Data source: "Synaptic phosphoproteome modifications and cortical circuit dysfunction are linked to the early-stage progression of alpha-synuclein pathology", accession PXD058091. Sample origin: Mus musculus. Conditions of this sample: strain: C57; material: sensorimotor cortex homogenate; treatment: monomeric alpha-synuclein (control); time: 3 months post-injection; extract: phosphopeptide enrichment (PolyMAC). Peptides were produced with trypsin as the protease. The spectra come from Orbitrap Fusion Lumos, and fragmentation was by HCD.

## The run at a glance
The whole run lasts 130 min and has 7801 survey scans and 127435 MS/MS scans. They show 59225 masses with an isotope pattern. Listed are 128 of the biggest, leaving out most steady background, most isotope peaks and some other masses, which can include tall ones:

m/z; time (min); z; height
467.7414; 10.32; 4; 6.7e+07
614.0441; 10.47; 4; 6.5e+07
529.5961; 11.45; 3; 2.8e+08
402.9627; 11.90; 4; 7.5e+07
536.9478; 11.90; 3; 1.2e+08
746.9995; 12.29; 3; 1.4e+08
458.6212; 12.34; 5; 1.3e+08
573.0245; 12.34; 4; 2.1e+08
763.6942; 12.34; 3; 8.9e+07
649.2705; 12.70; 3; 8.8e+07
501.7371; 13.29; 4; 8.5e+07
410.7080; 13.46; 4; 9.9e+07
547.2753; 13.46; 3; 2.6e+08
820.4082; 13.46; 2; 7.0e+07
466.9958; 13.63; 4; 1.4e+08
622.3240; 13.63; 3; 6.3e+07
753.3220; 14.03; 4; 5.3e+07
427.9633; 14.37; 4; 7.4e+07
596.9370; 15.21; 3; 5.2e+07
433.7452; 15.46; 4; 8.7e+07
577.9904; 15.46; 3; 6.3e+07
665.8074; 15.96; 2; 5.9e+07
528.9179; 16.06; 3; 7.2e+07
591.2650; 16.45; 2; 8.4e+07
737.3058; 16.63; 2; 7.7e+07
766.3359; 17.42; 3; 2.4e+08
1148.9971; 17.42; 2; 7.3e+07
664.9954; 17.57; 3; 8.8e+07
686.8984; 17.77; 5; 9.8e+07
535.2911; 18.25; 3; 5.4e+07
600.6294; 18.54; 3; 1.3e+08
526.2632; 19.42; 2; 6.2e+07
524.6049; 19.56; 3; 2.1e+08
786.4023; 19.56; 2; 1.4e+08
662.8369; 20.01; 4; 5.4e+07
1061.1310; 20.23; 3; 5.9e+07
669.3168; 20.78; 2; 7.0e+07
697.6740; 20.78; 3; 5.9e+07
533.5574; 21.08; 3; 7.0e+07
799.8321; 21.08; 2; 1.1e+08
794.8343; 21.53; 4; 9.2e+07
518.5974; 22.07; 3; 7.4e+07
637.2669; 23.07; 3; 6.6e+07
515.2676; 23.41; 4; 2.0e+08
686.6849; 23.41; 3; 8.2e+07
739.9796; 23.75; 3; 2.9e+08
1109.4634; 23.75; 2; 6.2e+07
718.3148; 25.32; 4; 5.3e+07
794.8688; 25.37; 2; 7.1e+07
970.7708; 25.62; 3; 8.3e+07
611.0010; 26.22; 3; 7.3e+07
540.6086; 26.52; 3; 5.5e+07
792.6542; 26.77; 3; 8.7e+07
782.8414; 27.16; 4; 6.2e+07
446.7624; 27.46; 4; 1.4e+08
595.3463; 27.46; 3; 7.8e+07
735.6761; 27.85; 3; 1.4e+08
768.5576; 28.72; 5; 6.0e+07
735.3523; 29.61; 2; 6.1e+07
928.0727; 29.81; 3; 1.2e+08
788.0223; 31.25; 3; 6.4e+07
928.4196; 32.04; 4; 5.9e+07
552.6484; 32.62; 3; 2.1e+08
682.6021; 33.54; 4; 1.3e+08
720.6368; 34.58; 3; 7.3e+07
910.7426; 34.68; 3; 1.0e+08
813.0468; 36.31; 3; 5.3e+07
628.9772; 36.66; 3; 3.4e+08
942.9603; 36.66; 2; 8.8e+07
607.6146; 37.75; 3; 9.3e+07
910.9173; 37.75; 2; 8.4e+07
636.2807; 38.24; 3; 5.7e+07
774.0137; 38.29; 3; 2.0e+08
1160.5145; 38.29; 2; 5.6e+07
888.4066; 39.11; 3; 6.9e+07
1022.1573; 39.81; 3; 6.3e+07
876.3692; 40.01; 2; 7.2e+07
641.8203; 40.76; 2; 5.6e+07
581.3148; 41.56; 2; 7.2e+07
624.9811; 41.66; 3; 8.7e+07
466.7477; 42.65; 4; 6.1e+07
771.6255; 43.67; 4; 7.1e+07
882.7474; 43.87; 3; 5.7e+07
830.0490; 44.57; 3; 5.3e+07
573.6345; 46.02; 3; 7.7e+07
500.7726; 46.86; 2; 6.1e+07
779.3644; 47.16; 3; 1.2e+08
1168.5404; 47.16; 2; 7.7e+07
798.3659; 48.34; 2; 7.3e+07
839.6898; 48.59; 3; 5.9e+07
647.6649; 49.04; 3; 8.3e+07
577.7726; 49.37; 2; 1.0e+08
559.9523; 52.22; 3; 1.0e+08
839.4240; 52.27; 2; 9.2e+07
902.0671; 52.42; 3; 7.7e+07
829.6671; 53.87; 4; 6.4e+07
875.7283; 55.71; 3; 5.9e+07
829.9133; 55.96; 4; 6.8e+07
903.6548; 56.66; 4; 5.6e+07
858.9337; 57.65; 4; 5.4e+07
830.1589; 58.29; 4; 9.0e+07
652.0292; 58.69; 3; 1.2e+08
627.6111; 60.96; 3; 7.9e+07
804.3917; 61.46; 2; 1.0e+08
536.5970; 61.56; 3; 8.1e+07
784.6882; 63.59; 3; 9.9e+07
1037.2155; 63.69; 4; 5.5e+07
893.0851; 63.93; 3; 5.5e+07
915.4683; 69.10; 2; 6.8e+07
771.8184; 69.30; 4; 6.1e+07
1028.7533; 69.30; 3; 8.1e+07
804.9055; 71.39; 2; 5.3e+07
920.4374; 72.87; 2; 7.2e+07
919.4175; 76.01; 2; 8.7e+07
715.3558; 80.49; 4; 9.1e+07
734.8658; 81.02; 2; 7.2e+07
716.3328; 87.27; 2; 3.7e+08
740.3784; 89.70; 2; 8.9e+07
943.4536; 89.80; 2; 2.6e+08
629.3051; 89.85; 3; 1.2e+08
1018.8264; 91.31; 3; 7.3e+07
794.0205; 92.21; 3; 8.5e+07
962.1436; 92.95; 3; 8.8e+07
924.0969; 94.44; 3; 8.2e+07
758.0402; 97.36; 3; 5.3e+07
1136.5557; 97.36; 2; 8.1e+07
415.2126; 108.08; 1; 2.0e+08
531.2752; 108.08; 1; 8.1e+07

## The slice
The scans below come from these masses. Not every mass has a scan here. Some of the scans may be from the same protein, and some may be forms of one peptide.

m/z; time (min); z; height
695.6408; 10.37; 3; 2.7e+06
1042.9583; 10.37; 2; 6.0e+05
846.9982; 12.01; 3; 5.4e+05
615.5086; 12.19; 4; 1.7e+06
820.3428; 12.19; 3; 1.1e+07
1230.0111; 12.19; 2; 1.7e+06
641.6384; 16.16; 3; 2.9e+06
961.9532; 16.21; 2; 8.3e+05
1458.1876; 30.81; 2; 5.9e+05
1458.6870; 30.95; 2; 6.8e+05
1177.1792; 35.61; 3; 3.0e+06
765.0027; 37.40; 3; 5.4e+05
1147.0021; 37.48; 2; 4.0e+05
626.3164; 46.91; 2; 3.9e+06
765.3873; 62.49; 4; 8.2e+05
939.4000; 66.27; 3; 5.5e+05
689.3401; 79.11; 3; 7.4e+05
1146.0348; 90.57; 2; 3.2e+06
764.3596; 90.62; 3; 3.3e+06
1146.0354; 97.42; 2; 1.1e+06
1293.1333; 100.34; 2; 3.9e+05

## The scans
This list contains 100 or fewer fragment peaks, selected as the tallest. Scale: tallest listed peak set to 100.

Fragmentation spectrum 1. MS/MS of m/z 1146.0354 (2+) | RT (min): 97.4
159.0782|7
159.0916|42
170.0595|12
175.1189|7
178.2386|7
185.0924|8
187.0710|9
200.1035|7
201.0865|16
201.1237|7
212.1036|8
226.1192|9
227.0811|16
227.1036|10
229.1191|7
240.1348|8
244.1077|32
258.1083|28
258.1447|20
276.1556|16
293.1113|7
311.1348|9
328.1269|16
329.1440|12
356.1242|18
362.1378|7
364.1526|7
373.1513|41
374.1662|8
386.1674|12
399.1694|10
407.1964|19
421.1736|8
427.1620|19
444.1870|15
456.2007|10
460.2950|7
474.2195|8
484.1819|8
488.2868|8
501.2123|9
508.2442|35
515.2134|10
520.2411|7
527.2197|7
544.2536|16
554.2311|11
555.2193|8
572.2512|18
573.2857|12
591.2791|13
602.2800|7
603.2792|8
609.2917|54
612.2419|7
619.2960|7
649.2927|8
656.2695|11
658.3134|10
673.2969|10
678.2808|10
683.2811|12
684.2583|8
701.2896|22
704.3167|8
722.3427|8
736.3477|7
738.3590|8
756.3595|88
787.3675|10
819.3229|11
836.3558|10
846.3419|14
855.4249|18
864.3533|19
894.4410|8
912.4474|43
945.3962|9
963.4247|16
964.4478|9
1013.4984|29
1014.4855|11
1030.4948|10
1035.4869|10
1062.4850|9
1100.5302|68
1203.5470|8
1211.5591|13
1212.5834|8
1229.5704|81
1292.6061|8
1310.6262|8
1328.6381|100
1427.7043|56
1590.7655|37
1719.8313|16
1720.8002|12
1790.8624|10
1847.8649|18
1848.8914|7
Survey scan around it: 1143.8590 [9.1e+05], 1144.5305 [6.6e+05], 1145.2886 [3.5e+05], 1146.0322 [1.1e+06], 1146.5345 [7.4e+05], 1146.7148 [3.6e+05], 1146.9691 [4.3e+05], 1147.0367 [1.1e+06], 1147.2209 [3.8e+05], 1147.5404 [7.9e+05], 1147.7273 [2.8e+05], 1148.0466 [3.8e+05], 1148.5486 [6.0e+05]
Call: WGEAGAEYVVESTGVFTTMEK (0.99)
Peaks accounted for: 276.1556 is y2 | 407.1964 is y3 | 508.2442 is y4 | 609.2917 is y5 | 756.3595 is y6 | 855.4249 is y7 | 912.4474 is y8 | 1013.4984 is y9 | 1100.5302 is y10 | 1229.5704 is y11 | 1328.6381 is y12 | 1427.7043 is y13 | 1590.7655 is y14 | 1719.8313 is y15 | 1790.8624 is y16 | 1847.8649 is y17 | 244.1077 is b2 | 373.1513 is b3 | 444.1870 is b4 | 501.2123 is b5 | 572.2512 is b6 | 701.2896 is b7 | 864.3533 is b8 | 963.4247 is b9 | 1062.4850 is b10 | 258.1447 is y2-H2O | 591.2791 is y5-H2O | 738.3590 is y6-H2O | 894.4410 is y8-H2O | 1211.5591 is y11-H2O | 1310.6262 is y12-H2O | 787.3675 is y14-NH3++ | 554.2311 is b6-H2O | 683.2811 is b7-H2O | 846.3419 is b8-H2O | 945.3962 is b9-H2O | 544.2536 is a6 | 673.2969 is a7 | 836.3558 is a8 | 159.0782 is int TG | 187.0710 is int GE | 200.1035 is int AGA | 201.0865 is int EA | 201.1237 is int VE-CO | 229.1191 is int VE | 258.1083 is int GEA | 293.1113 is int EY | 329.1440 is int EAGA | 362.1378 is int TME | 364.1526 is int AEY | 421.1736 is int GAEY | 159.0916 is imm W

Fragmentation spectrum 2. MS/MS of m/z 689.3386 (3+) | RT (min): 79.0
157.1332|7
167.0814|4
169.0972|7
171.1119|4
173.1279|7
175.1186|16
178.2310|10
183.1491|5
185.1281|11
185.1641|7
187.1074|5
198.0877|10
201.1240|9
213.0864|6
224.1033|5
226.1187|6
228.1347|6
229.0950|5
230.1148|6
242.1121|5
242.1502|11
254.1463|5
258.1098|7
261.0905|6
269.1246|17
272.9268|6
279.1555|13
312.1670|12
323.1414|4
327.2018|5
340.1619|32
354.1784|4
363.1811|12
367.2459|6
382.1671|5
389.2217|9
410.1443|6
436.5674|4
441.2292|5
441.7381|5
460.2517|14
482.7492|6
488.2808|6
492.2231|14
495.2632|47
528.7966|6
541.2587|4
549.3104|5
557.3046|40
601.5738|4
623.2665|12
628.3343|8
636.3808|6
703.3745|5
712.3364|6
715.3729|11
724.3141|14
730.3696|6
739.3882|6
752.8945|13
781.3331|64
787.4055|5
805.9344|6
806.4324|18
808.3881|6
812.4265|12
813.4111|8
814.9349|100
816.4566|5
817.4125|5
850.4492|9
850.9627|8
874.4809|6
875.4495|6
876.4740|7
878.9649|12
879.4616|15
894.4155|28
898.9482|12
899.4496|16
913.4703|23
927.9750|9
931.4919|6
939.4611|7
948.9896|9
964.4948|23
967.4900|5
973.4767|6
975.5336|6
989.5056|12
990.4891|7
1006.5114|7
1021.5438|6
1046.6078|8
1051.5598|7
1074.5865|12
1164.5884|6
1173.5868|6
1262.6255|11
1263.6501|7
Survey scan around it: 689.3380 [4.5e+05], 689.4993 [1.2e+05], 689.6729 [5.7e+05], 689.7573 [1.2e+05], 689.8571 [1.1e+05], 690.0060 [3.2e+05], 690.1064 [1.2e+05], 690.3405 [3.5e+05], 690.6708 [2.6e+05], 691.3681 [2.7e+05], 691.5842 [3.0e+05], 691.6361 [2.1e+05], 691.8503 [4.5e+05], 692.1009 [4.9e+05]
Call: AAS[Phospho]GAPLRPATVLGTMEMGR (0.99)
Peaks accounted for: 175.1186 is y1 | 363.1811 is y3 | 492.2231 is y4 | 623.2665 is y5 | 724.3141 is y6 | 781.3331 is y7 | 894.4155 is y8 | 1262.6255 is y12 | 814.9349 is y15++ | 850.4492 is y16++ | 878.9649 is y17++ | 382.1671 is y7-H2O++ | 805.9344 is y15-H2O++ | 913.4703 is y18-H3PO4++ | 948.9896 is y19-H3PO4++ | 269.1246 is b4-H3PO4 | 340.1619 is b5-H3PO4 | 874.4809 is b10-H3PO4 | 975.5336 is b11-H3PO4 | 169.0972 is int AP | 171.1119 is int LG | 173.1279 is int TV-CO | 201.1240 is int TV | 226.1187 is int GAP | 261.0905 is int ME | 367.2459 is int PLR | 636.3808 is int PLRPAT | 879.4616 is y17++ M+1

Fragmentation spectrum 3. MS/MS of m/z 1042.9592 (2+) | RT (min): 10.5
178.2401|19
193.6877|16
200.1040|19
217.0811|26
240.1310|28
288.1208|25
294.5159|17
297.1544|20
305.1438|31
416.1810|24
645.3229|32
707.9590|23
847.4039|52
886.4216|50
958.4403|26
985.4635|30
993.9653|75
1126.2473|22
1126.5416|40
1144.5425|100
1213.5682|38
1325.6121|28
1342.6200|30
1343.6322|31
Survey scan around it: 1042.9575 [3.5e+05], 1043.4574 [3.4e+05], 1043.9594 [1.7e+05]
Call: TDAQKTES[Phospho]PAEGKEQEEK (0.90)
Peaks accounted for: 847.4039 is y7 | 1144.5425 is y10 | 217.0811 is b2 | 288.1208 is b3 | 416.1810 is b4 | 645.3229 is b6 | 958.4403 is y8-H2O | 1126.5416 is y10-H2O | 1213.5682 is y11-H3PO4 | 1342.6200 is y12-H3PO4 | 1325.6121 is b13-H3PO4 | 993.9653 is parent-H3PO4++ | 200.1040 is int AQ | 1343.6322 is y12-H3PO4 M+1

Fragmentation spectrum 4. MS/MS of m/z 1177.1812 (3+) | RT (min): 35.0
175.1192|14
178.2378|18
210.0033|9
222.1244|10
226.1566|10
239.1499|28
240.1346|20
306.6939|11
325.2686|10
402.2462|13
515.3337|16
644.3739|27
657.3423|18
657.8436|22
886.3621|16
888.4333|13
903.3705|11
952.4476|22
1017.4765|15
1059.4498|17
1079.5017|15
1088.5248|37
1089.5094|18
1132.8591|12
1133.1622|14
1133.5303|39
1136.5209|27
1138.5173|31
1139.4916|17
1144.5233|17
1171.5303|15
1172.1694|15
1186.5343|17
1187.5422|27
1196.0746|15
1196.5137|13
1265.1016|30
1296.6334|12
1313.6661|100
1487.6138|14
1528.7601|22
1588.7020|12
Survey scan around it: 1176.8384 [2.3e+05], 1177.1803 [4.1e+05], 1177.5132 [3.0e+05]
Call: QKSDAEEDGVTGS[Phospho]QDEEDSKPKAEEDEILNR picked at isotope +1 (0.35) / QKSDAEEDGVTGSQDEEDS[Phospho]KPKAEEDEILNR picked at isotope +1 (0.25) / QKSDAEEDGVT[Phospho]GSQDEEDSKPKAEEDEILNR picked at isotope +1 (0.25)
Peaks accounted for (top candidate): 175.1192 is y1 | 402.2462 is y3 | 515.3337 is y4 | 644.3739 is y5 | 888.4333 is y7 | 1017.4765 is y8 | 1088.5248 is y9 | 1313.6661 is y11 | 657.3423 is y11++ | 903.3705 is b8 | 1059.4498 is b10 | 1296.6334 is y11-NH3 | 1186.5343 is y21-H3PO4++ | 239.1499 is b2-H2O | 240.1346 is b2-NH3 | 226.1566 is int KP | 657.8436 is y11++ M+1

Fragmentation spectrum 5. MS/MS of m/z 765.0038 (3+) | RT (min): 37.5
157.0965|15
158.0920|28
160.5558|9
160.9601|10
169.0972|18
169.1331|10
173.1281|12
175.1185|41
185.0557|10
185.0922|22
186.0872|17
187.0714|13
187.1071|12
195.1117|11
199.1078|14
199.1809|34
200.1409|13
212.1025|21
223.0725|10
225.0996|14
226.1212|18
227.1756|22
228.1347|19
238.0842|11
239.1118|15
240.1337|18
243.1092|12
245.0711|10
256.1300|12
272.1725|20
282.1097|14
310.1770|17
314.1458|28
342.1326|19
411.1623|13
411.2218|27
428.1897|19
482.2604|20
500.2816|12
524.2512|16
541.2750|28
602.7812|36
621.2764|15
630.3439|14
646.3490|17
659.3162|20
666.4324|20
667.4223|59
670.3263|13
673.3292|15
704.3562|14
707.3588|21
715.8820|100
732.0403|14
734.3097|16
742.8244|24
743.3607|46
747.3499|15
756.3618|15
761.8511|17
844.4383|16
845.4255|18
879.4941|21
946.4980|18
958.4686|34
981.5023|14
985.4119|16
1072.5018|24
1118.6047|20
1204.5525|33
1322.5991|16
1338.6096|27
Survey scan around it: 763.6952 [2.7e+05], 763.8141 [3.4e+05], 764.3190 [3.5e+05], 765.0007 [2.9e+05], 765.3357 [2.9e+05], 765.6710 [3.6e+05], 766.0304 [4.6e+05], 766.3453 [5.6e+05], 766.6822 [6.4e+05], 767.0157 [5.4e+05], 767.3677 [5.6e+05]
Call: NAQNINPS[Phospho]SSQNSQNFATYK (0.35) / NAQNINPSS[Phospho]SQNSQNFATYK (0.30) / NAQNINPSSS[Phospho]QNSQNFATYK (0.30)
Peaks accounted for (top candidate): 310.1770 is y2 | 411.2218 is y3 | 482.2604 is y4 | 743.3607 is y6 | 958.4686 is y8 | 1072.5018 is y9 | 186.0872 is b2 | 314.1458 is b3 | 428.1897 is b4 | 541.2750 is b5 | 411.1623 is b4-NH3 | 524.2512 is b5-NH3 | 158.0920 is a2

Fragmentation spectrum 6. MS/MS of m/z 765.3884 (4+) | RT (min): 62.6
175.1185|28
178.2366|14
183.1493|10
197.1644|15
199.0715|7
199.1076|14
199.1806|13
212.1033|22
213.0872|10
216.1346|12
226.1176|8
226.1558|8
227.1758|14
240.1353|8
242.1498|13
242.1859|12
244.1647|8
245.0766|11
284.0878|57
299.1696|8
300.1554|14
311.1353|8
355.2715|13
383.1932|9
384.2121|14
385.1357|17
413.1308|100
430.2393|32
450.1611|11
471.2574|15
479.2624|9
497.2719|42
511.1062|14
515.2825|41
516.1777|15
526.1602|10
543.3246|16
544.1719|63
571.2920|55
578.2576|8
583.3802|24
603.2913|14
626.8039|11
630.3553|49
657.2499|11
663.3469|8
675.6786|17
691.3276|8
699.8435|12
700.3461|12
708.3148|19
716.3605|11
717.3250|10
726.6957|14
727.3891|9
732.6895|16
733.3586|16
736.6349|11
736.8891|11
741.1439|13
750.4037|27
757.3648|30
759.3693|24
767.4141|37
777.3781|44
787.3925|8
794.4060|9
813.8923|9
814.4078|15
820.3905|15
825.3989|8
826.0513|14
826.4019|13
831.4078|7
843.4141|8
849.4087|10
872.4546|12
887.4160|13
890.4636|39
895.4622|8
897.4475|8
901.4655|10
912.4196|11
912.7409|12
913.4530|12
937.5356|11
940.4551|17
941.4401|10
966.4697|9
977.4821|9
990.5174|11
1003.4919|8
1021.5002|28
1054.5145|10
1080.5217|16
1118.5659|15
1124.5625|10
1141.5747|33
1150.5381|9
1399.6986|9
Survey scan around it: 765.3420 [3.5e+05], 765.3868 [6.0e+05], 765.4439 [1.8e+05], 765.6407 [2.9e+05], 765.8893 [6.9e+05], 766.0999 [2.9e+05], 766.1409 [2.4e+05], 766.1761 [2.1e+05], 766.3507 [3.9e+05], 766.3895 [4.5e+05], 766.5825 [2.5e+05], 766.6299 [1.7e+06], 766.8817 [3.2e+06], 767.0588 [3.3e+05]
Call: KLLLDPSSTPT[Phospho]KALN[Deamidated]GAEPNYHSLPSAR (0.90)
Peaks accounted for: 175.1185 is y1 | 430.2393 is y4 | 543.3246 is y5 | 630.3553 is y6 | 767.4141 is y7 | 384.2121 is y7++ | 1141.5747 is y10 | 571.2920 is y10++ | 699.8435 is y13++ | 757.3648 is y14++ | 813.8923 is y15++ | 849.4087 is y16++ | 913.4530 is y17++ | 826.0513 is y23+++ | 977.4821 is y27+++ | 733.3586 is y27++++ | 242.1859 is b2 | 355.2715 is b3 | 583.3802 is b5 | 1124.5625 is y10-NH3 | 626.8039 is y11-H2O++ | 691.3276 is y13-NH3++ | 1003.4919 is y19-H3PO4++ | 937.5356 is b9-H2O | 300.1554 is int ALN[Deamidated] | 700.3461 is y13++ M+1

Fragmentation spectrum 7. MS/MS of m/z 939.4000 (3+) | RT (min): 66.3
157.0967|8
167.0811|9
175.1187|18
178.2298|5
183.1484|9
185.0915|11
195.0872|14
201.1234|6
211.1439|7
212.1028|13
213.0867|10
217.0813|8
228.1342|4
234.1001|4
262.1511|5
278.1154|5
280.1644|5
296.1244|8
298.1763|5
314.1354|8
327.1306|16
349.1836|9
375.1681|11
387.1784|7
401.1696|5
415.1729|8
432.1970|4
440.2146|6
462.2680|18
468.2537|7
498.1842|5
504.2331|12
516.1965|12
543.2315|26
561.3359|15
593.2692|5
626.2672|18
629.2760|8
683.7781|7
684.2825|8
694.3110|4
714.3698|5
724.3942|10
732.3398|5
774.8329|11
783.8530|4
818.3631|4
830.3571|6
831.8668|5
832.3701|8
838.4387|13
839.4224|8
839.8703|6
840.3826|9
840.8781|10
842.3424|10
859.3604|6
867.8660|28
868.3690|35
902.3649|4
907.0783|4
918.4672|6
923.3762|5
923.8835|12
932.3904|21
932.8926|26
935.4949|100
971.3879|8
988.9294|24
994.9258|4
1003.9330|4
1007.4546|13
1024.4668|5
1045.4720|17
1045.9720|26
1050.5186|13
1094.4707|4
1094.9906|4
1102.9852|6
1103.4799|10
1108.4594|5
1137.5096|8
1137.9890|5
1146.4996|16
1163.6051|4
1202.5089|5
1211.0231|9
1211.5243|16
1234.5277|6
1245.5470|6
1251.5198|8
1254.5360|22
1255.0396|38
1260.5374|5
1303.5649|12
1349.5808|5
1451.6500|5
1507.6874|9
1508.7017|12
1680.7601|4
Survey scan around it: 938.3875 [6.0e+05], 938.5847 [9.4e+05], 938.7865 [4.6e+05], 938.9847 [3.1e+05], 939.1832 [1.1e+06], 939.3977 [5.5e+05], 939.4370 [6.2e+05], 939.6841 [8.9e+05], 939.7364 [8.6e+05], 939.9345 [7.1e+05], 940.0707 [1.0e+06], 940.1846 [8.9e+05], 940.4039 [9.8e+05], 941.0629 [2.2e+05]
Call: LPSESDLLEGEVT[Phospho]DEDEEAEMSRR (0.99)
Peaks accounted for: 175.1187 is y1 | 1007.4546 is y8 | 504.2331 is y8++ | 1251.5198 is y10 | 626.2672 is y10++ | 683.7781 is y11++ | 211.1439 is b2 | 298.1763 is b3 | 629.2760 is b6 | 732.3398 is y6-NH3 | 774.8329 is y13-H3PO4++ | 867.8660 is y15-H3PO4++ | 932.3904 is y16-H3PO4++ | 988.9294 is y17-H3PO4++ | 1045.4720 is y18-H3PO4++ | 1102.9852 is y19-H3PO4++ | 1146.4996 is y20-H3PO4++ | 1211.0231 is y21-H3PO4++ | 1254.5360 is y22-H3PO4++ | 280.1644 is b3-H2O | 183.1484 is a2 | 296.1244 is int PSE-H2O | 314.1354 is int PSE | 516.1965 is int PSESD | 684.2825 is y11++ M+1 | 868.3690 is y15-H3PO4++ M+1 | 932.8926 is y16-H3PO4++ M+1 | 1045.9720 is y18-H3PO4++ M+1 | 1103.4799 is y19-H3PO4++ M+1 | 1211.5243 is y21-H3PO4++ M+1 | 1255.0396 is y22-H3PO4++ M+1
Apparently also in the isolation window: HGGYQPSDEHKTDLNPDNLQGGDDLDPNYVLSSR, charge 4, m/z 939.18; its peaks: 195.0872 is b2 | 262.1511 is y2 | 349.1836 is y3 | 415.1729 is b4 | 462.2680 is y4 | 543.2315 is b5 | 561.3359 is y5 | 724.3942 is y6 | 838.4387 is y7 | 842.3424 is b8 | 935.4949 is y8 | 971.3879 is b9 | 1050.5186 is y9 | 1163.6051 is y10

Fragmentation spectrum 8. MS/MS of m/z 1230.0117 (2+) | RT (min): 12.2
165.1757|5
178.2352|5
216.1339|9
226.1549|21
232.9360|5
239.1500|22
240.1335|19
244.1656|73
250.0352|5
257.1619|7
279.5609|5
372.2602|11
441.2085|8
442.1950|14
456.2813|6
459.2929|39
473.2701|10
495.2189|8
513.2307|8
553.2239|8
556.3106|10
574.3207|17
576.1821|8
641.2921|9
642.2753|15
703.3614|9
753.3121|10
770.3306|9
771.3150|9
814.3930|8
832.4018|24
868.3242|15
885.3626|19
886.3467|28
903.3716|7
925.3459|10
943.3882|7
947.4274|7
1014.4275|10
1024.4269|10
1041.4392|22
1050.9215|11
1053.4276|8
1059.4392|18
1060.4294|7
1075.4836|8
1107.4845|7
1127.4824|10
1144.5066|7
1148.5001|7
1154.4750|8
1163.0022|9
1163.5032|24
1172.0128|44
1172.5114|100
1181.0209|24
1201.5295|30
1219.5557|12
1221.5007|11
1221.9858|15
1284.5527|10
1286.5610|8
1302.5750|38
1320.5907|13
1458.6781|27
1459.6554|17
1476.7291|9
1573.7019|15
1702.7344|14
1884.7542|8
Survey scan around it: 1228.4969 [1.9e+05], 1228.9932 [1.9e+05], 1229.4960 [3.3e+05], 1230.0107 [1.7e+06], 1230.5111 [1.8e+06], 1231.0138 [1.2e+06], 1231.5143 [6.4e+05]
Call: QKSDAEEDGVTGS[Phospho]QDEEDSKPK (0.85) / QKSDAEEDGVT[Phospho]GSQDEEDSKPK (0.15)
Peaks accounted for (top candidate): 244.1656 is y2 | 372.2602 is y3 | 459.2929 is y4 | 574.3207 is y5 | 703.3614 is y6 | 832.4018 is y7 | 947.4274 is y8 | 1075.4836 is y9 | 257.1619 is b2 | 903.3716 is b8 | 1059.4392 is b10 | 226.1549 is y2-H2O | 556.3106 is y5-H2O | 814.3930 is y7-H2O | 1144.5066 is y10-H3PO4 | 1201.5295 is y11-H3PO4 | 1302.5750 is y12-H3PO4 | 1458.6781 is y14-H3PO4 | 1573.7019 is y15-H3PO4 | 1702.7344 is y16-H3PO4 | 239.1500 is b2-H2O | 240.1335 is b2-NH3 | 441.2085 is b4-H2O | 442.1950 is b4-NH3 | 513.2307 is b5-NH3 | 641.2921 is b6-H2O | 642.2753 is b6-NH3 | 770.3306 is b7-H2O | 771.3150 is b7-NH3 | 885.3626 is b8-H2O | 886.3467 is b8-NH3 | 1041.4392 is b10-H2O | 1286.5610 is b13-H3PO4 | 1181.0209 is parent-H3PO4++ | 1221.5007 is parent-NH3++ | 216.1339 is int KS

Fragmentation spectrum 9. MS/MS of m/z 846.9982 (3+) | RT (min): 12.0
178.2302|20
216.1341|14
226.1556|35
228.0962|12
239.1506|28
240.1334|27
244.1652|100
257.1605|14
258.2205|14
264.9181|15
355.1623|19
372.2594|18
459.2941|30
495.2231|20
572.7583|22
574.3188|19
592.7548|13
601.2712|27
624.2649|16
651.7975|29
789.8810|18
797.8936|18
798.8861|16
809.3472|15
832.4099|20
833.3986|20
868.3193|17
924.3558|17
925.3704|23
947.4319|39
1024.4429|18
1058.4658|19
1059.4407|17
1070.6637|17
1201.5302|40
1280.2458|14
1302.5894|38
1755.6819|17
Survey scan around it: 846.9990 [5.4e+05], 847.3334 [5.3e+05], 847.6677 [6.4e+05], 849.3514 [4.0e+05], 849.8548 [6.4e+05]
Against scan 8, this peptide measures about 79.96 Da heavier. Shared peaks include scan 8's b2, y2, y3, y4, y5, y7 and y8.
Call: QKS[Phospho]DAEEDGVTGS[Phospho]QDEEDSKPK (0.98)
Peaks accounted for: 244.1652 is y2 | 372.2594 is y3 | 459.2941 is y4 | 574.3188 is y5 | 832.4099 is y7 | 947.4319 is y8 | 257.1605 is b2 | 226.1556 is y2-H2O | 1058.4658 is y9-NH3 | 572.7583 is y10-H3PO4++ | 1201.5302 is y11-H3PO4 | 601.2712 is y11-H3PO4++ | 1302.5894 is y12-H3PO4 | 651.7975 is y12-H3PO4++ | 239.1506 is b2-H2O | 240.1334 is b2-NH3 | 216.1341 is int SK

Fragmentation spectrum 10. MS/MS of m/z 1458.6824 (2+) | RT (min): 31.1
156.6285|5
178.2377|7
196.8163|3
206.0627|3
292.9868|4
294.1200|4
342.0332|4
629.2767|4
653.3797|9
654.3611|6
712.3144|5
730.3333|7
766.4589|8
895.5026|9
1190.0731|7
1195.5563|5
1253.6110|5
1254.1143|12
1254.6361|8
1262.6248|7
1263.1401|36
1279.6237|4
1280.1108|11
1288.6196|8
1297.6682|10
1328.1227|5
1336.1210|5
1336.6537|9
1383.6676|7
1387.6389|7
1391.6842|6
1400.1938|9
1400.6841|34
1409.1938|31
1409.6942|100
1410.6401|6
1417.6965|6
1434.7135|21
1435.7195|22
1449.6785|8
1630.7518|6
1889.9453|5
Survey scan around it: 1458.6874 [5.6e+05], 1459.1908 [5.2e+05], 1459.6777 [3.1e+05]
Call: S[Phospho]HSPTHTPTPETKPPTEDELHQQIK picked at isotope +1 (0.40) / SHS[Phospho]PTHTPTPETKPPTEDELHQQIK picked at isotope +1 (0.30) / SHSPTHT[Phospho]PTPETKPPTEDELHQQIK picked at isotope +1 (0.10) / anything else (0.20)
Peaks accounted for (top candidate): 653.3797 is y5 | 766.4589 is y6 | 895.5026 is y7 | 1434.7135 is y12 | 1889.9453 is y16 | 1262.6248 is y22++ | 1417.6965 is y12-NH3 | 1253.6110 is y22-H2O++ | 1254.1143 is y22-NH3++ | 294.1200 is b3-H3PO4 | 629.2767 is b6-H3PO4 | 730.3333 is b7-H3PO4 | 1383.6676 is b13-H3PO4 | 1279.6237 is b23-H3PO4++ | 1336.1210 is b24-H3PO4++ | 1409.1938 is parent-H3PO4++ | 1449.6785 is parent-NH3++ | 1409.6942 is parent-H3PO4++ M+1 | 1435.7195 is y12 M+1

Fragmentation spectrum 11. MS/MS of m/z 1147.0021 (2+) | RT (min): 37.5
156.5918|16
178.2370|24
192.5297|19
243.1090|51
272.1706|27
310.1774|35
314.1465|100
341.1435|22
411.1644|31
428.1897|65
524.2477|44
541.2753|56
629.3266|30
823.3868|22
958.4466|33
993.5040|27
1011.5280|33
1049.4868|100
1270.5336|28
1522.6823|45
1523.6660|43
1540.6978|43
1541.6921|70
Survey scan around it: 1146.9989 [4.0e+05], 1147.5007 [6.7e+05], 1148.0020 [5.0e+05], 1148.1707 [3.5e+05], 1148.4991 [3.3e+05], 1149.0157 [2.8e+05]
Call: NAQNINPSSSQNS[Phospho]QNFATYK (0.45) / NAQNINPSSS[Phospho]QNSQNFATYK (0.15) / NAQNINPS[Phospho]SSQNSQNFATYK (0.10) / NAQNINPSS[Phospho]SQNSQNFATYK (0.10) / anything else (0.20)
Peaks accounted for (top candidate): 310.1774 is y2 | 629.3266 is y5 | 314.1465 is b3 | 428.1897 is b4 | 541.2753 is b5 | 1540.6978 is y14-H3PO4 | 411.1644 is b4-NH3 | 524.2477 is b5-NH3 | 243.1090 is int QN | 1541.6921 is y14-H3PO4 M+1

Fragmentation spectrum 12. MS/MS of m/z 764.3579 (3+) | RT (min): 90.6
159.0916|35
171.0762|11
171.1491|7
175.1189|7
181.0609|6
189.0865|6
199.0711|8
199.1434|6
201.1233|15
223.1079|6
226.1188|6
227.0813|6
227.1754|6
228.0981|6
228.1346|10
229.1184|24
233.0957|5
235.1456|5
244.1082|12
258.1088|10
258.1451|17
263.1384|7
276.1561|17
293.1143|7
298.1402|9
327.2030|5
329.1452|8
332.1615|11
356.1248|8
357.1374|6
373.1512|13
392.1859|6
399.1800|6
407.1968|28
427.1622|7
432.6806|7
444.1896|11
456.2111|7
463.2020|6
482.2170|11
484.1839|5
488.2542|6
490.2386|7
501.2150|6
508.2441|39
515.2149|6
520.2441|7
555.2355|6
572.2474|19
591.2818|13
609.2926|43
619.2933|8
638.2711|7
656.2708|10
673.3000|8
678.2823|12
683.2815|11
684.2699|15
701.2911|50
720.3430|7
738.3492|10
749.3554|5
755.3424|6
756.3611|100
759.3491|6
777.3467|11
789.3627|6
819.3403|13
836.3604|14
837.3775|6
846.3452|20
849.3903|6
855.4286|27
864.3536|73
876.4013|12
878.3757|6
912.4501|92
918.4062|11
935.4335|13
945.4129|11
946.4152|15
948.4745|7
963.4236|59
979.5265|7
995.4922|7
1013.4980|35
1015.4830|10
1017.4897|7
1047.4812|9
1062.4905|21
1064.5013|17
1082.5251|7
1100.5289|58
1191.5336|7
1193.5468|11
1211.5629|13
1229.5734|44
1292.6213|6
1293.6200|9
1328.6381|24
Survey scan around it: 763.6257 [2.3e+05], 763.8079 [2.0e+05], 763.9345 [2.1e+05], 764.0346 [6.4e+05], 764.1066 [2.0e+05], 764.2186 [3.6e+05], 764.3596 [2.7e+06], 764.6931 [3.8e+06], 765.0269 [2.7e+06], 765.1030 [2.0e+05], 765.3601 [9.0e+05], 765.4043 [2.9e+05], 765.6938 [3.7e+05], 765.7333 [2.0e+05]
The same neutral mass as scan 1, in a different charge state, but 7 min earlier. The peaks in common include scan 1's y5, y6, y7, y8, y9, y10, y11 and y12.
Call: WGEAGAEYVVESTGVFTTMEK (0.99)
Peaks accounted for: 276.1561 is y2 | 407.1968 is y3 | 508.2441 is y4 | 609.2926 is y5 | 756.3611 is y6 | 855.4286 is y7 | 912.4501 is y8 | 1013.4980 is y9 | 1100.5289 is y10 | 1229.5734 is y11 | 1328.6381 is y12 | 244.1082 is b2 | 373.1512 is b3 | 444.1896 is b4 | 501.2150 is b5 | 572.2474 is b6 | 701.2911 is b7 | 864.3536 is b8 | 963.4236 is b9 | 1062.4905 is b10 | 1191.5336 is b11 | 258.1451 is y2-H2O | 490.2386 is y4-H2O | 591.2818 is y5-H2O | 738.3492 is y6-H2O | 995.4922 is y9-H2O | 1082.5251 is y10-H2O | 1211.5629 is y11-H2O | 1015.4830 is y19-H2O++ | 683.2815 is b7-H2O | 846.3452 is b8-H2O | 945.4129 is b9-H2O | 673.3000 is a7 | 836.3604 is a8 | 935.4335 is a9 | 171.0762 is int ST-H2O | 171.1491 is int VV-CO | 189.0865 is int ST | 199.1434 is int VV | 201.1233 is int VE-CO | 229.1184 is int VE | 233.0957 is int TM | 235.1456 is int YV-CO | 258.1088 is int GEA | 263.1384 is int YV | 293.1143 is int EY | 329.1452 is int EAGA | 159.0916 is imm W

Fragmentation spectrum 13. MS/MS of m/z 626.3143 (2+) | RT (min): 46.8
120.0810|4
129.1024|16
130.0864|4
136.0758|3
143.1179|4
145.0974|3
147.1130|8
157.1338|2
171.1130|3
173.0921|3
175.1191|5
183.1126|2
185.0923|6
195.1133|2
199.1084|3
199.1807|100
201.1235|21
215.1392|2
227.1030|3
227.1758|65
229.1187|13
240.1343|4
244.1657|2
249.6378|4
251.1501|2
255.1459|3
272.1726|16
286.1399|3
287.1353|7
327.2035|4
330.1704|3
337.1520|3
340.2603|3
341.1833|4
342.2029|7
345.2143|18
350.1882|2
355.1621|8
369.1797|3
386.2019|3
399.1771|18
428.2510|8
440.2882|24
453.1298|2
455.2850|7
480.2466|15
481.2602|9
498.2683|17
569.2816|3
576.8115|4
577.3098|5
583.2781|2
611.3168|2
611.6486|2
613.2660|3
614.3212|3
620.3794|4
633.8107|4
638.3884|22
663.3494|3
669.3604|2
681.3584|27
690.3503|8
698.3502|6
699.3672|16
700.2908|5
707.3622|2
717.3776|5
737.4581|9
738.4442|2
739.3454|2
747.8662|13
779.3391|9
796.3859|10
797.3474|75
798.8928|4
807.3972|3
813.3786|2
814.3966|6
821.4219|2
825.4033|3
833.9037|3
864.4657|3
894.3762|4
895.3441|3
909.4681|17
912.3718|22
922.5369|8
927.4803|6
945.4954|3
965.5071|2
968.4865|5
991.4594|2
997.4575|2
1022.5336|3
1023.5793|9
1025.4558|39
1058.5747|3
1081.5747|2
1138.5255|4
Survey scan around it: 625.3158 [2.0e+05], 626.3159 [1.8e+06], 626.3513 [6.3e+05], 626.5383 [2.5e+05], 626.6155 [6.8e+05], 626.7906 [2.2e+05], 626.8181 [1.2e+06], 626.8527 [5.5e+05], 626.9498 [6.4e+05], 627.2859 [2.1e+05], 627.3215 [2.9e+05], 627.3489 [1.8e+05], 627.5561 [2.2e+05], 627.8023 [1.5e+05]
Call: LLLDPSST[Phospho]PTK (0.90) / LLLDPSS[Phospho]TPTK (0.05)
Peaks accounted for (top candidate): 147.1130 is y1 | 345.2143 is y3 | 613.2660 is y5 | 700.2908 is y6 | 797.3474 is y7 | 399.1771 is y7++ | 912.3718 is y8 | 1025.4558 is y9 | 227.1758 is b2 | 340.2603 is b3 | 455.2850 is b4 | 129.1024 is y1-H2O | 130.0864 is y1-NH3 | 327.2035 is y3-H2O | 428.2510 is y4-H3PO4 | 699.3672 is y7-H3PO4 | 779.3391 is y7-H2O | 350.1882 is y7-H3PO4++ | 814.3966 is y8-H3PO4 | 895.3441 is y8-NH3 | 927.4803 is y9-H3PO4 | 199.1807 is a2 | 171.1130 is int PT-CO | 185.0923 is int PS | 199.1084 is int PT | 342.2029 is int LLD
Apparently also in the isolation window: DLTGQVPTPPVK, charge 2, m/z 626.35; its peaks: 229.1187 is b2 | 440.2882 is y4 | 638.3884 is y6 | 737.4581 is y7 | 909.4681 is b9 | 922.5369 is y9 | 1023.5793 is y10

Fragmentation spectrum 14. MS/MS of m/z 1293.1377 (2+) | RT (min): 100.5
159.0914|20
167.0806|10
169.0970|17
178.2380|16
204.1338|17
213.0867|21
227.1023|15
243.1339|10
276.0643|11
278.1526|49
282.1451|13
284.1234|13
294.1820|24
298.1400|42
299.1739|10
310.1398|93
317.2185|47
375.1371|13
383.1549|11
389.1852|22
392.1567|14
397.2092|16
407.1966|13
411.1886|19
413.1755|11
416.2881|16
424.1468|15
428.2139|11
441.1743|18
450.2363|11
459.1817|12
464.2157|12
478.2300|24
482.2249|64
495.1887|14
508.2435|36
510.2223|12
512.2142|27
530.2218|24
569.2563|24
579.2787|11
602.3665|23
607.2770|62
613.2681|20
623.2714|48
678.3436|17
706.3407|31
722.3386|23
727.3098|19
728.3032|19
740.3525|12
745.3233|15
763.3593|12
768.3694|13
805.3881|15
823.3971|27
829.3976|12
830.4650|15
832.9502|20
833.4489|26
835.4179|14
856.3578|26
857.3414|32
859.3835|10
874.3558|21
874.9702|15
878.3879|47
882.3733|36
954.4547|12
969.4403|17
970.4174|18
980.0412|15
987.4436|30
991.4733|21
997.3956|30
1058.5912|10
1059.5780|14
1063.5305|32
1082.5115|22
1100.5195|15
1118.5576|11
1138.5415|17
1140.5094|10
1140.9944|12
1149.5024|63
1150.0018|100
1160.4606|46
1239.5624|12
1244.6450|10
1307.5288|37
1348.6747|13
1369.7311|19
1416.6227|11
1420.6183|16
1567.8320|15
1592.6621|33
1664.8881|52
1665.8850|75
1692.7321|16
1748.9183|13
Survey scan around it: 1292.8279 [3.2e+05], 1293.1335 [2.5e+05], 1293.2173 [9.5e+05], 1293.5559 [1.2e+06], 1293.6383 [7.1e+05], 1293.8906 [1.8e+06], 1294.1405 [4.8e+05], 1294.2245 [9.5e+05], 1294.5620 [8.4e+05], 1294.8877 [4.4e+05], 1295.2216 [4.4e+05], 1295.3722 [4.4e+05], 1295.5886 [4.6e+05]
Call: TGQGDAPLT[Phospho]PPTPVDLDLDWVLGK (0.98)
Peaks accounted for: 204.1338 is y2 | 317.2185 is y3 | 416.2881 is y4 | 602.3665 is y5 | 830.4650 is y7 | 1058.5912 is y9 | 1369.7311 is y12 | 1567.8320 is y14 | 1664.8881 is y15 | 832.9502 is y15++ | 459.1817 is b5 | 530.2218 is b6 | 740.3525 is b8 | 441.1743 is b5-H2O | 512.2142 is b6-H2O | 722.3386 is b8-H2O | 823.3971 is b9-H3PO4 | 1118.5576 is b12-H3PO4 | 159.0914 is imm W | 833.4489 is y15++ M+1 | 1665.8850 is y15 M+1

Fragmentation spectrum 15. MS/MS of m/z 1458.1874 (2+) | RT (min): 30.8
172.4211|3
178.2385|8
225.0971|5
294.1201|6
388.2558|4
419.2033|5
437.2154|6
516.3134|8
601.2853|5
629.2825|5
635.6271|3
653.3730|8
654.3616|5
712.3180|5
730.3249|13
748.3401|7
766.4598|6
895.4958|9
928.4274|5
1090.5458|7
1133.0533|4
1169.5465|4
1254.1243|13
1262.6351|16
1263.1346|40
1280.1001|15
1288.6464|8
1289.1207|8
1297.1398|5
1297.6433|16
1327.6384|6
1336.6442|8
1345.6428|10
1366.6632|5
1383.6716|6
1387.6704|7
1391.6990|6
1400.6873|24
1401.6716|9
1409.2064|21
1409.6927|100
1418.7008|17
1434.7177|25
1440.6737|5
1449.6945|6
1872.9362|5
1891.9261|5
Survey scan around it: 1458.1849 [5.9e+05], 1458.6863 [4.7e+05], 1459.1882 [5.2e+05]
Call: SHS[Phospho]PTHTPTPETKPPTEDELHQQIK (0.55) / SHSPTHTPT[Phospho]PETKPPTEDELHQQIK (0.25) / SHSPTHTPTPET[Phospho]KPPTEDELHQQIK (0.05) / anything else (0.15)
Peaks accounted for (top candidate): 388.2558 is y3 | 516.3134 is y4 | 653.3730 is y5 | 766.4598 is y6 | 895.4958 is y7 | 1434.7177 is y12 | 1262.6351 is y22++ | 225.0971 is b2 | 1872.9362 is y16-NH3 | 1254.1243 is y22-NH3++ | 1297.1398 is y23-H3PO4++ | 294.1201 is b3-H3PO4 | 629.2825 is b6-H3PO4 | 730.3249 is b7-H3PO4 | 928.4274 is b9-H3PO4 | 1383.6716 is b13-H3PO4 | 1409.2064 is parent-H3PO4++ | 437.2154 is int PTHT | 1263.1346 is y22++ M+1

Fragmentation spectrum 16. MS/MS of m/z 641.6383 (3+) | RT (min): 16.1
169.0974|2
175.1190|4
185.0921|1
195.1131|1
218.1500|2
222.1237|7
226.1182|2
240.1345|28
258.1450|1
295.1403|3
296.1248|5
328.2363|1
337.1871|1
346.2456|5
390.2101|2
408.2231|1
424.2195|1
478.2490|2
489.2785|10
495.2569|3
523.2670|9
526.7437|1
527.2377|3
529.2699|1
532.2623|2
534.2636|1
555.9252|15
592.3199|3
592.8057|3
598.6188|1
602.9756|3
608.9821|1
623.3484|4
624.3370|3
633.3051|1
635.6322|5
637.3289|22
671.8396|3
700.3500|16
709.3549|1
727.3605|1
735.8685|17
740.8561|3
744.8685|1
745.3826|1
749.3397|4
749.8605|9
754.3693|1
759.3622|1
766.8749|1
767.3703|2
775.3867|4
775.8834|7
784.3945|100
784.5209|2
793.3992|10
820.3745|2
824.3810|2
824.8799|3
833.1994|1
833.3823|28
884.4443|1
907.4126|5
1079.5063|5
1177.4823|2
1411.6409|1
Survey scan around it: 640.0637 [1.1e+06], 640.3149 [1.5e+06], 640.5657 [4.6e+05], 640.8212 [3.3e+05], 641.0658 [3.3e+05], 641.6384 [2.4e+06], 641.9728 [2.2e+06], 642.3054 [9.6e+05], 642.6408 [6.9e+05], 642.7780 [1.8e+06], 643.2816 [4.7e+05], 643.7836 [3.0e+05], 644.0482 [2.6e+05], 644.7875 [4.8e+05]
Call: EKPAGS[Phospho]PIRSSEDVSQR (0.99)
Peaks accounted for: 175.1190 is y1 | 390.2101 is y3 | 489.2785 is y4 | 820.3745 is y7 | 907.4126 is y8 | 532.2623 is y9++ | 637.3289 is y11++ | 749.3397 is y13++ | 833.3823 is y15++ | 555.9252 is y15+++ | 258.1450 is b2 | 671.8396 is y12-H3PO4++ | 700.3500 is y13-H3PO4++ | 735.8685 is y14-H3PO4++ | 784.3945 is y15-H3PO4++ | 824.3810 is y15-H2O++ | 240.1345 is b2-H2O | 337.1871 is b3-H2O | 169.0974 is b3-H2O++ | 408.2231 is b4-H2O | 608.9821 is parent-H3PO4+++ | 635.6322 is parent-H2O+++ | 226.1182 is int PAG | 824.8799 is y15-H2O++ M+1

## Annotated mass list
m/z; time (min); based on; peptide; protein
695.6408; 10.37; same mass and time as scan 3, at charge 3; TDAQKTES[Phospho]PAEGKEQEEK; Matr3
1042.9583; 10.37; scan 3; TDAQKTES[Phospho]PAEGKEQEEK; Matr3
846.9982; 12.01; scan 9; QKS[Phospho]DAEEDGVTGS[Phospho]QDEEDSKPK; Canx
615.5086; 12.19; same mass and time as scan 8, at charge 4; QKSDAEEDGVTGS[Phospho]QDEEDSKPK (site uncertain); Canx
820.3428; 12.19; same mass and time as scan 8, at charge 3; QKSDAEEDGVTGS[Phospho]QDEEDSKPK (site uncertain); Canx
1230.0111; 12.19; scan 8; QKSDAEEDGVTGS[Phospho]QDEEDSKPK (site uncertain); Canx
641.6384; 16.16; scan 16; EKPAGS[Phospho]PIRSSEDVSQR; Madd
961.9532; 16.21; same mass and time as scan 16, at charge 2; EKPAGS[Phospho]PIRSSEDVSQR; Madd
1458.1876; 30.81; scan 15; SHS[Phospho]PTHTPTPETKPPTEDELHQQIK (site uncertain); Rgs7
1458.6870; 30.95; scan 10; S[Phospho]HSPTHTPTPETKPPTEDELHQQIK picked at isotope +1 (site uncertain); Rgs7
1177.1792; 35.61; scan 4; QKSDAEEDGVTGS[Phospho]QDEEDSKPKAEEDEILNR picked at isotope +1 (site uncertain); Canx
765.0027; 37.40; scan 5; NAQNINPS[Phospho]SSQNSQNFATYK (site uncertain); Gria2
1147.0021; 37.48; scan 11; NAQNINPSSSQNS[Phospho]QNFATYK (site uncertain); Gria2
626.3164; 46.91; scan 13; LLLDPSST[Phospho]PTK (site uncertain); Lamtor1
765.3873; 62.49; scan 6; KLLLDPSSTPT[Phospho]KALN[Deamidated]GAEPNYHSLPSAR; Lamtor1
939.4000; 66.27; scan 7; LPSESDLLEGEVT[Phospho]DEDEEAEMSRR; Plcl1
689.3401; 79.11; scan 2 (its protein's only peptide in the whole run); AAS[Phospho]GAPLRPATVLGTMEMGR; Akr7a2 (rests on one peptide)
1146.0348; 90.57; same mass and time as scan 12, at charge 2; WGEAGAEYVVESTGVFTTMEK; Gapdh
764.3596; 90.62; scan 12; WGEAGAEYVVESTGVFTTMEK; Gapdh
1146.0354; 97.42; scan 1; WGEAGAEYVVESTGVFTTMEK; Gapdh
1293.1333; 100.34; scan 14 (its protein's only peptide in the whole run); TGQGDAPLT[Phospho]PPTPVDLDLDWVLGK; Pfas (rests on one peptide)

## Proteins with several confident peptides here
- Scans 4, 8 and 9: 2 peptides of Calnexin (Canx, P35564). These scans cover residues 551-581 of its 591 residues.
- Scans 6 and 13: 2 peptides of Ragulator complex protein LAMTOR1 (Lamtor1, Q9CQ22). These scans cover residues 20-47 of its 161 residues.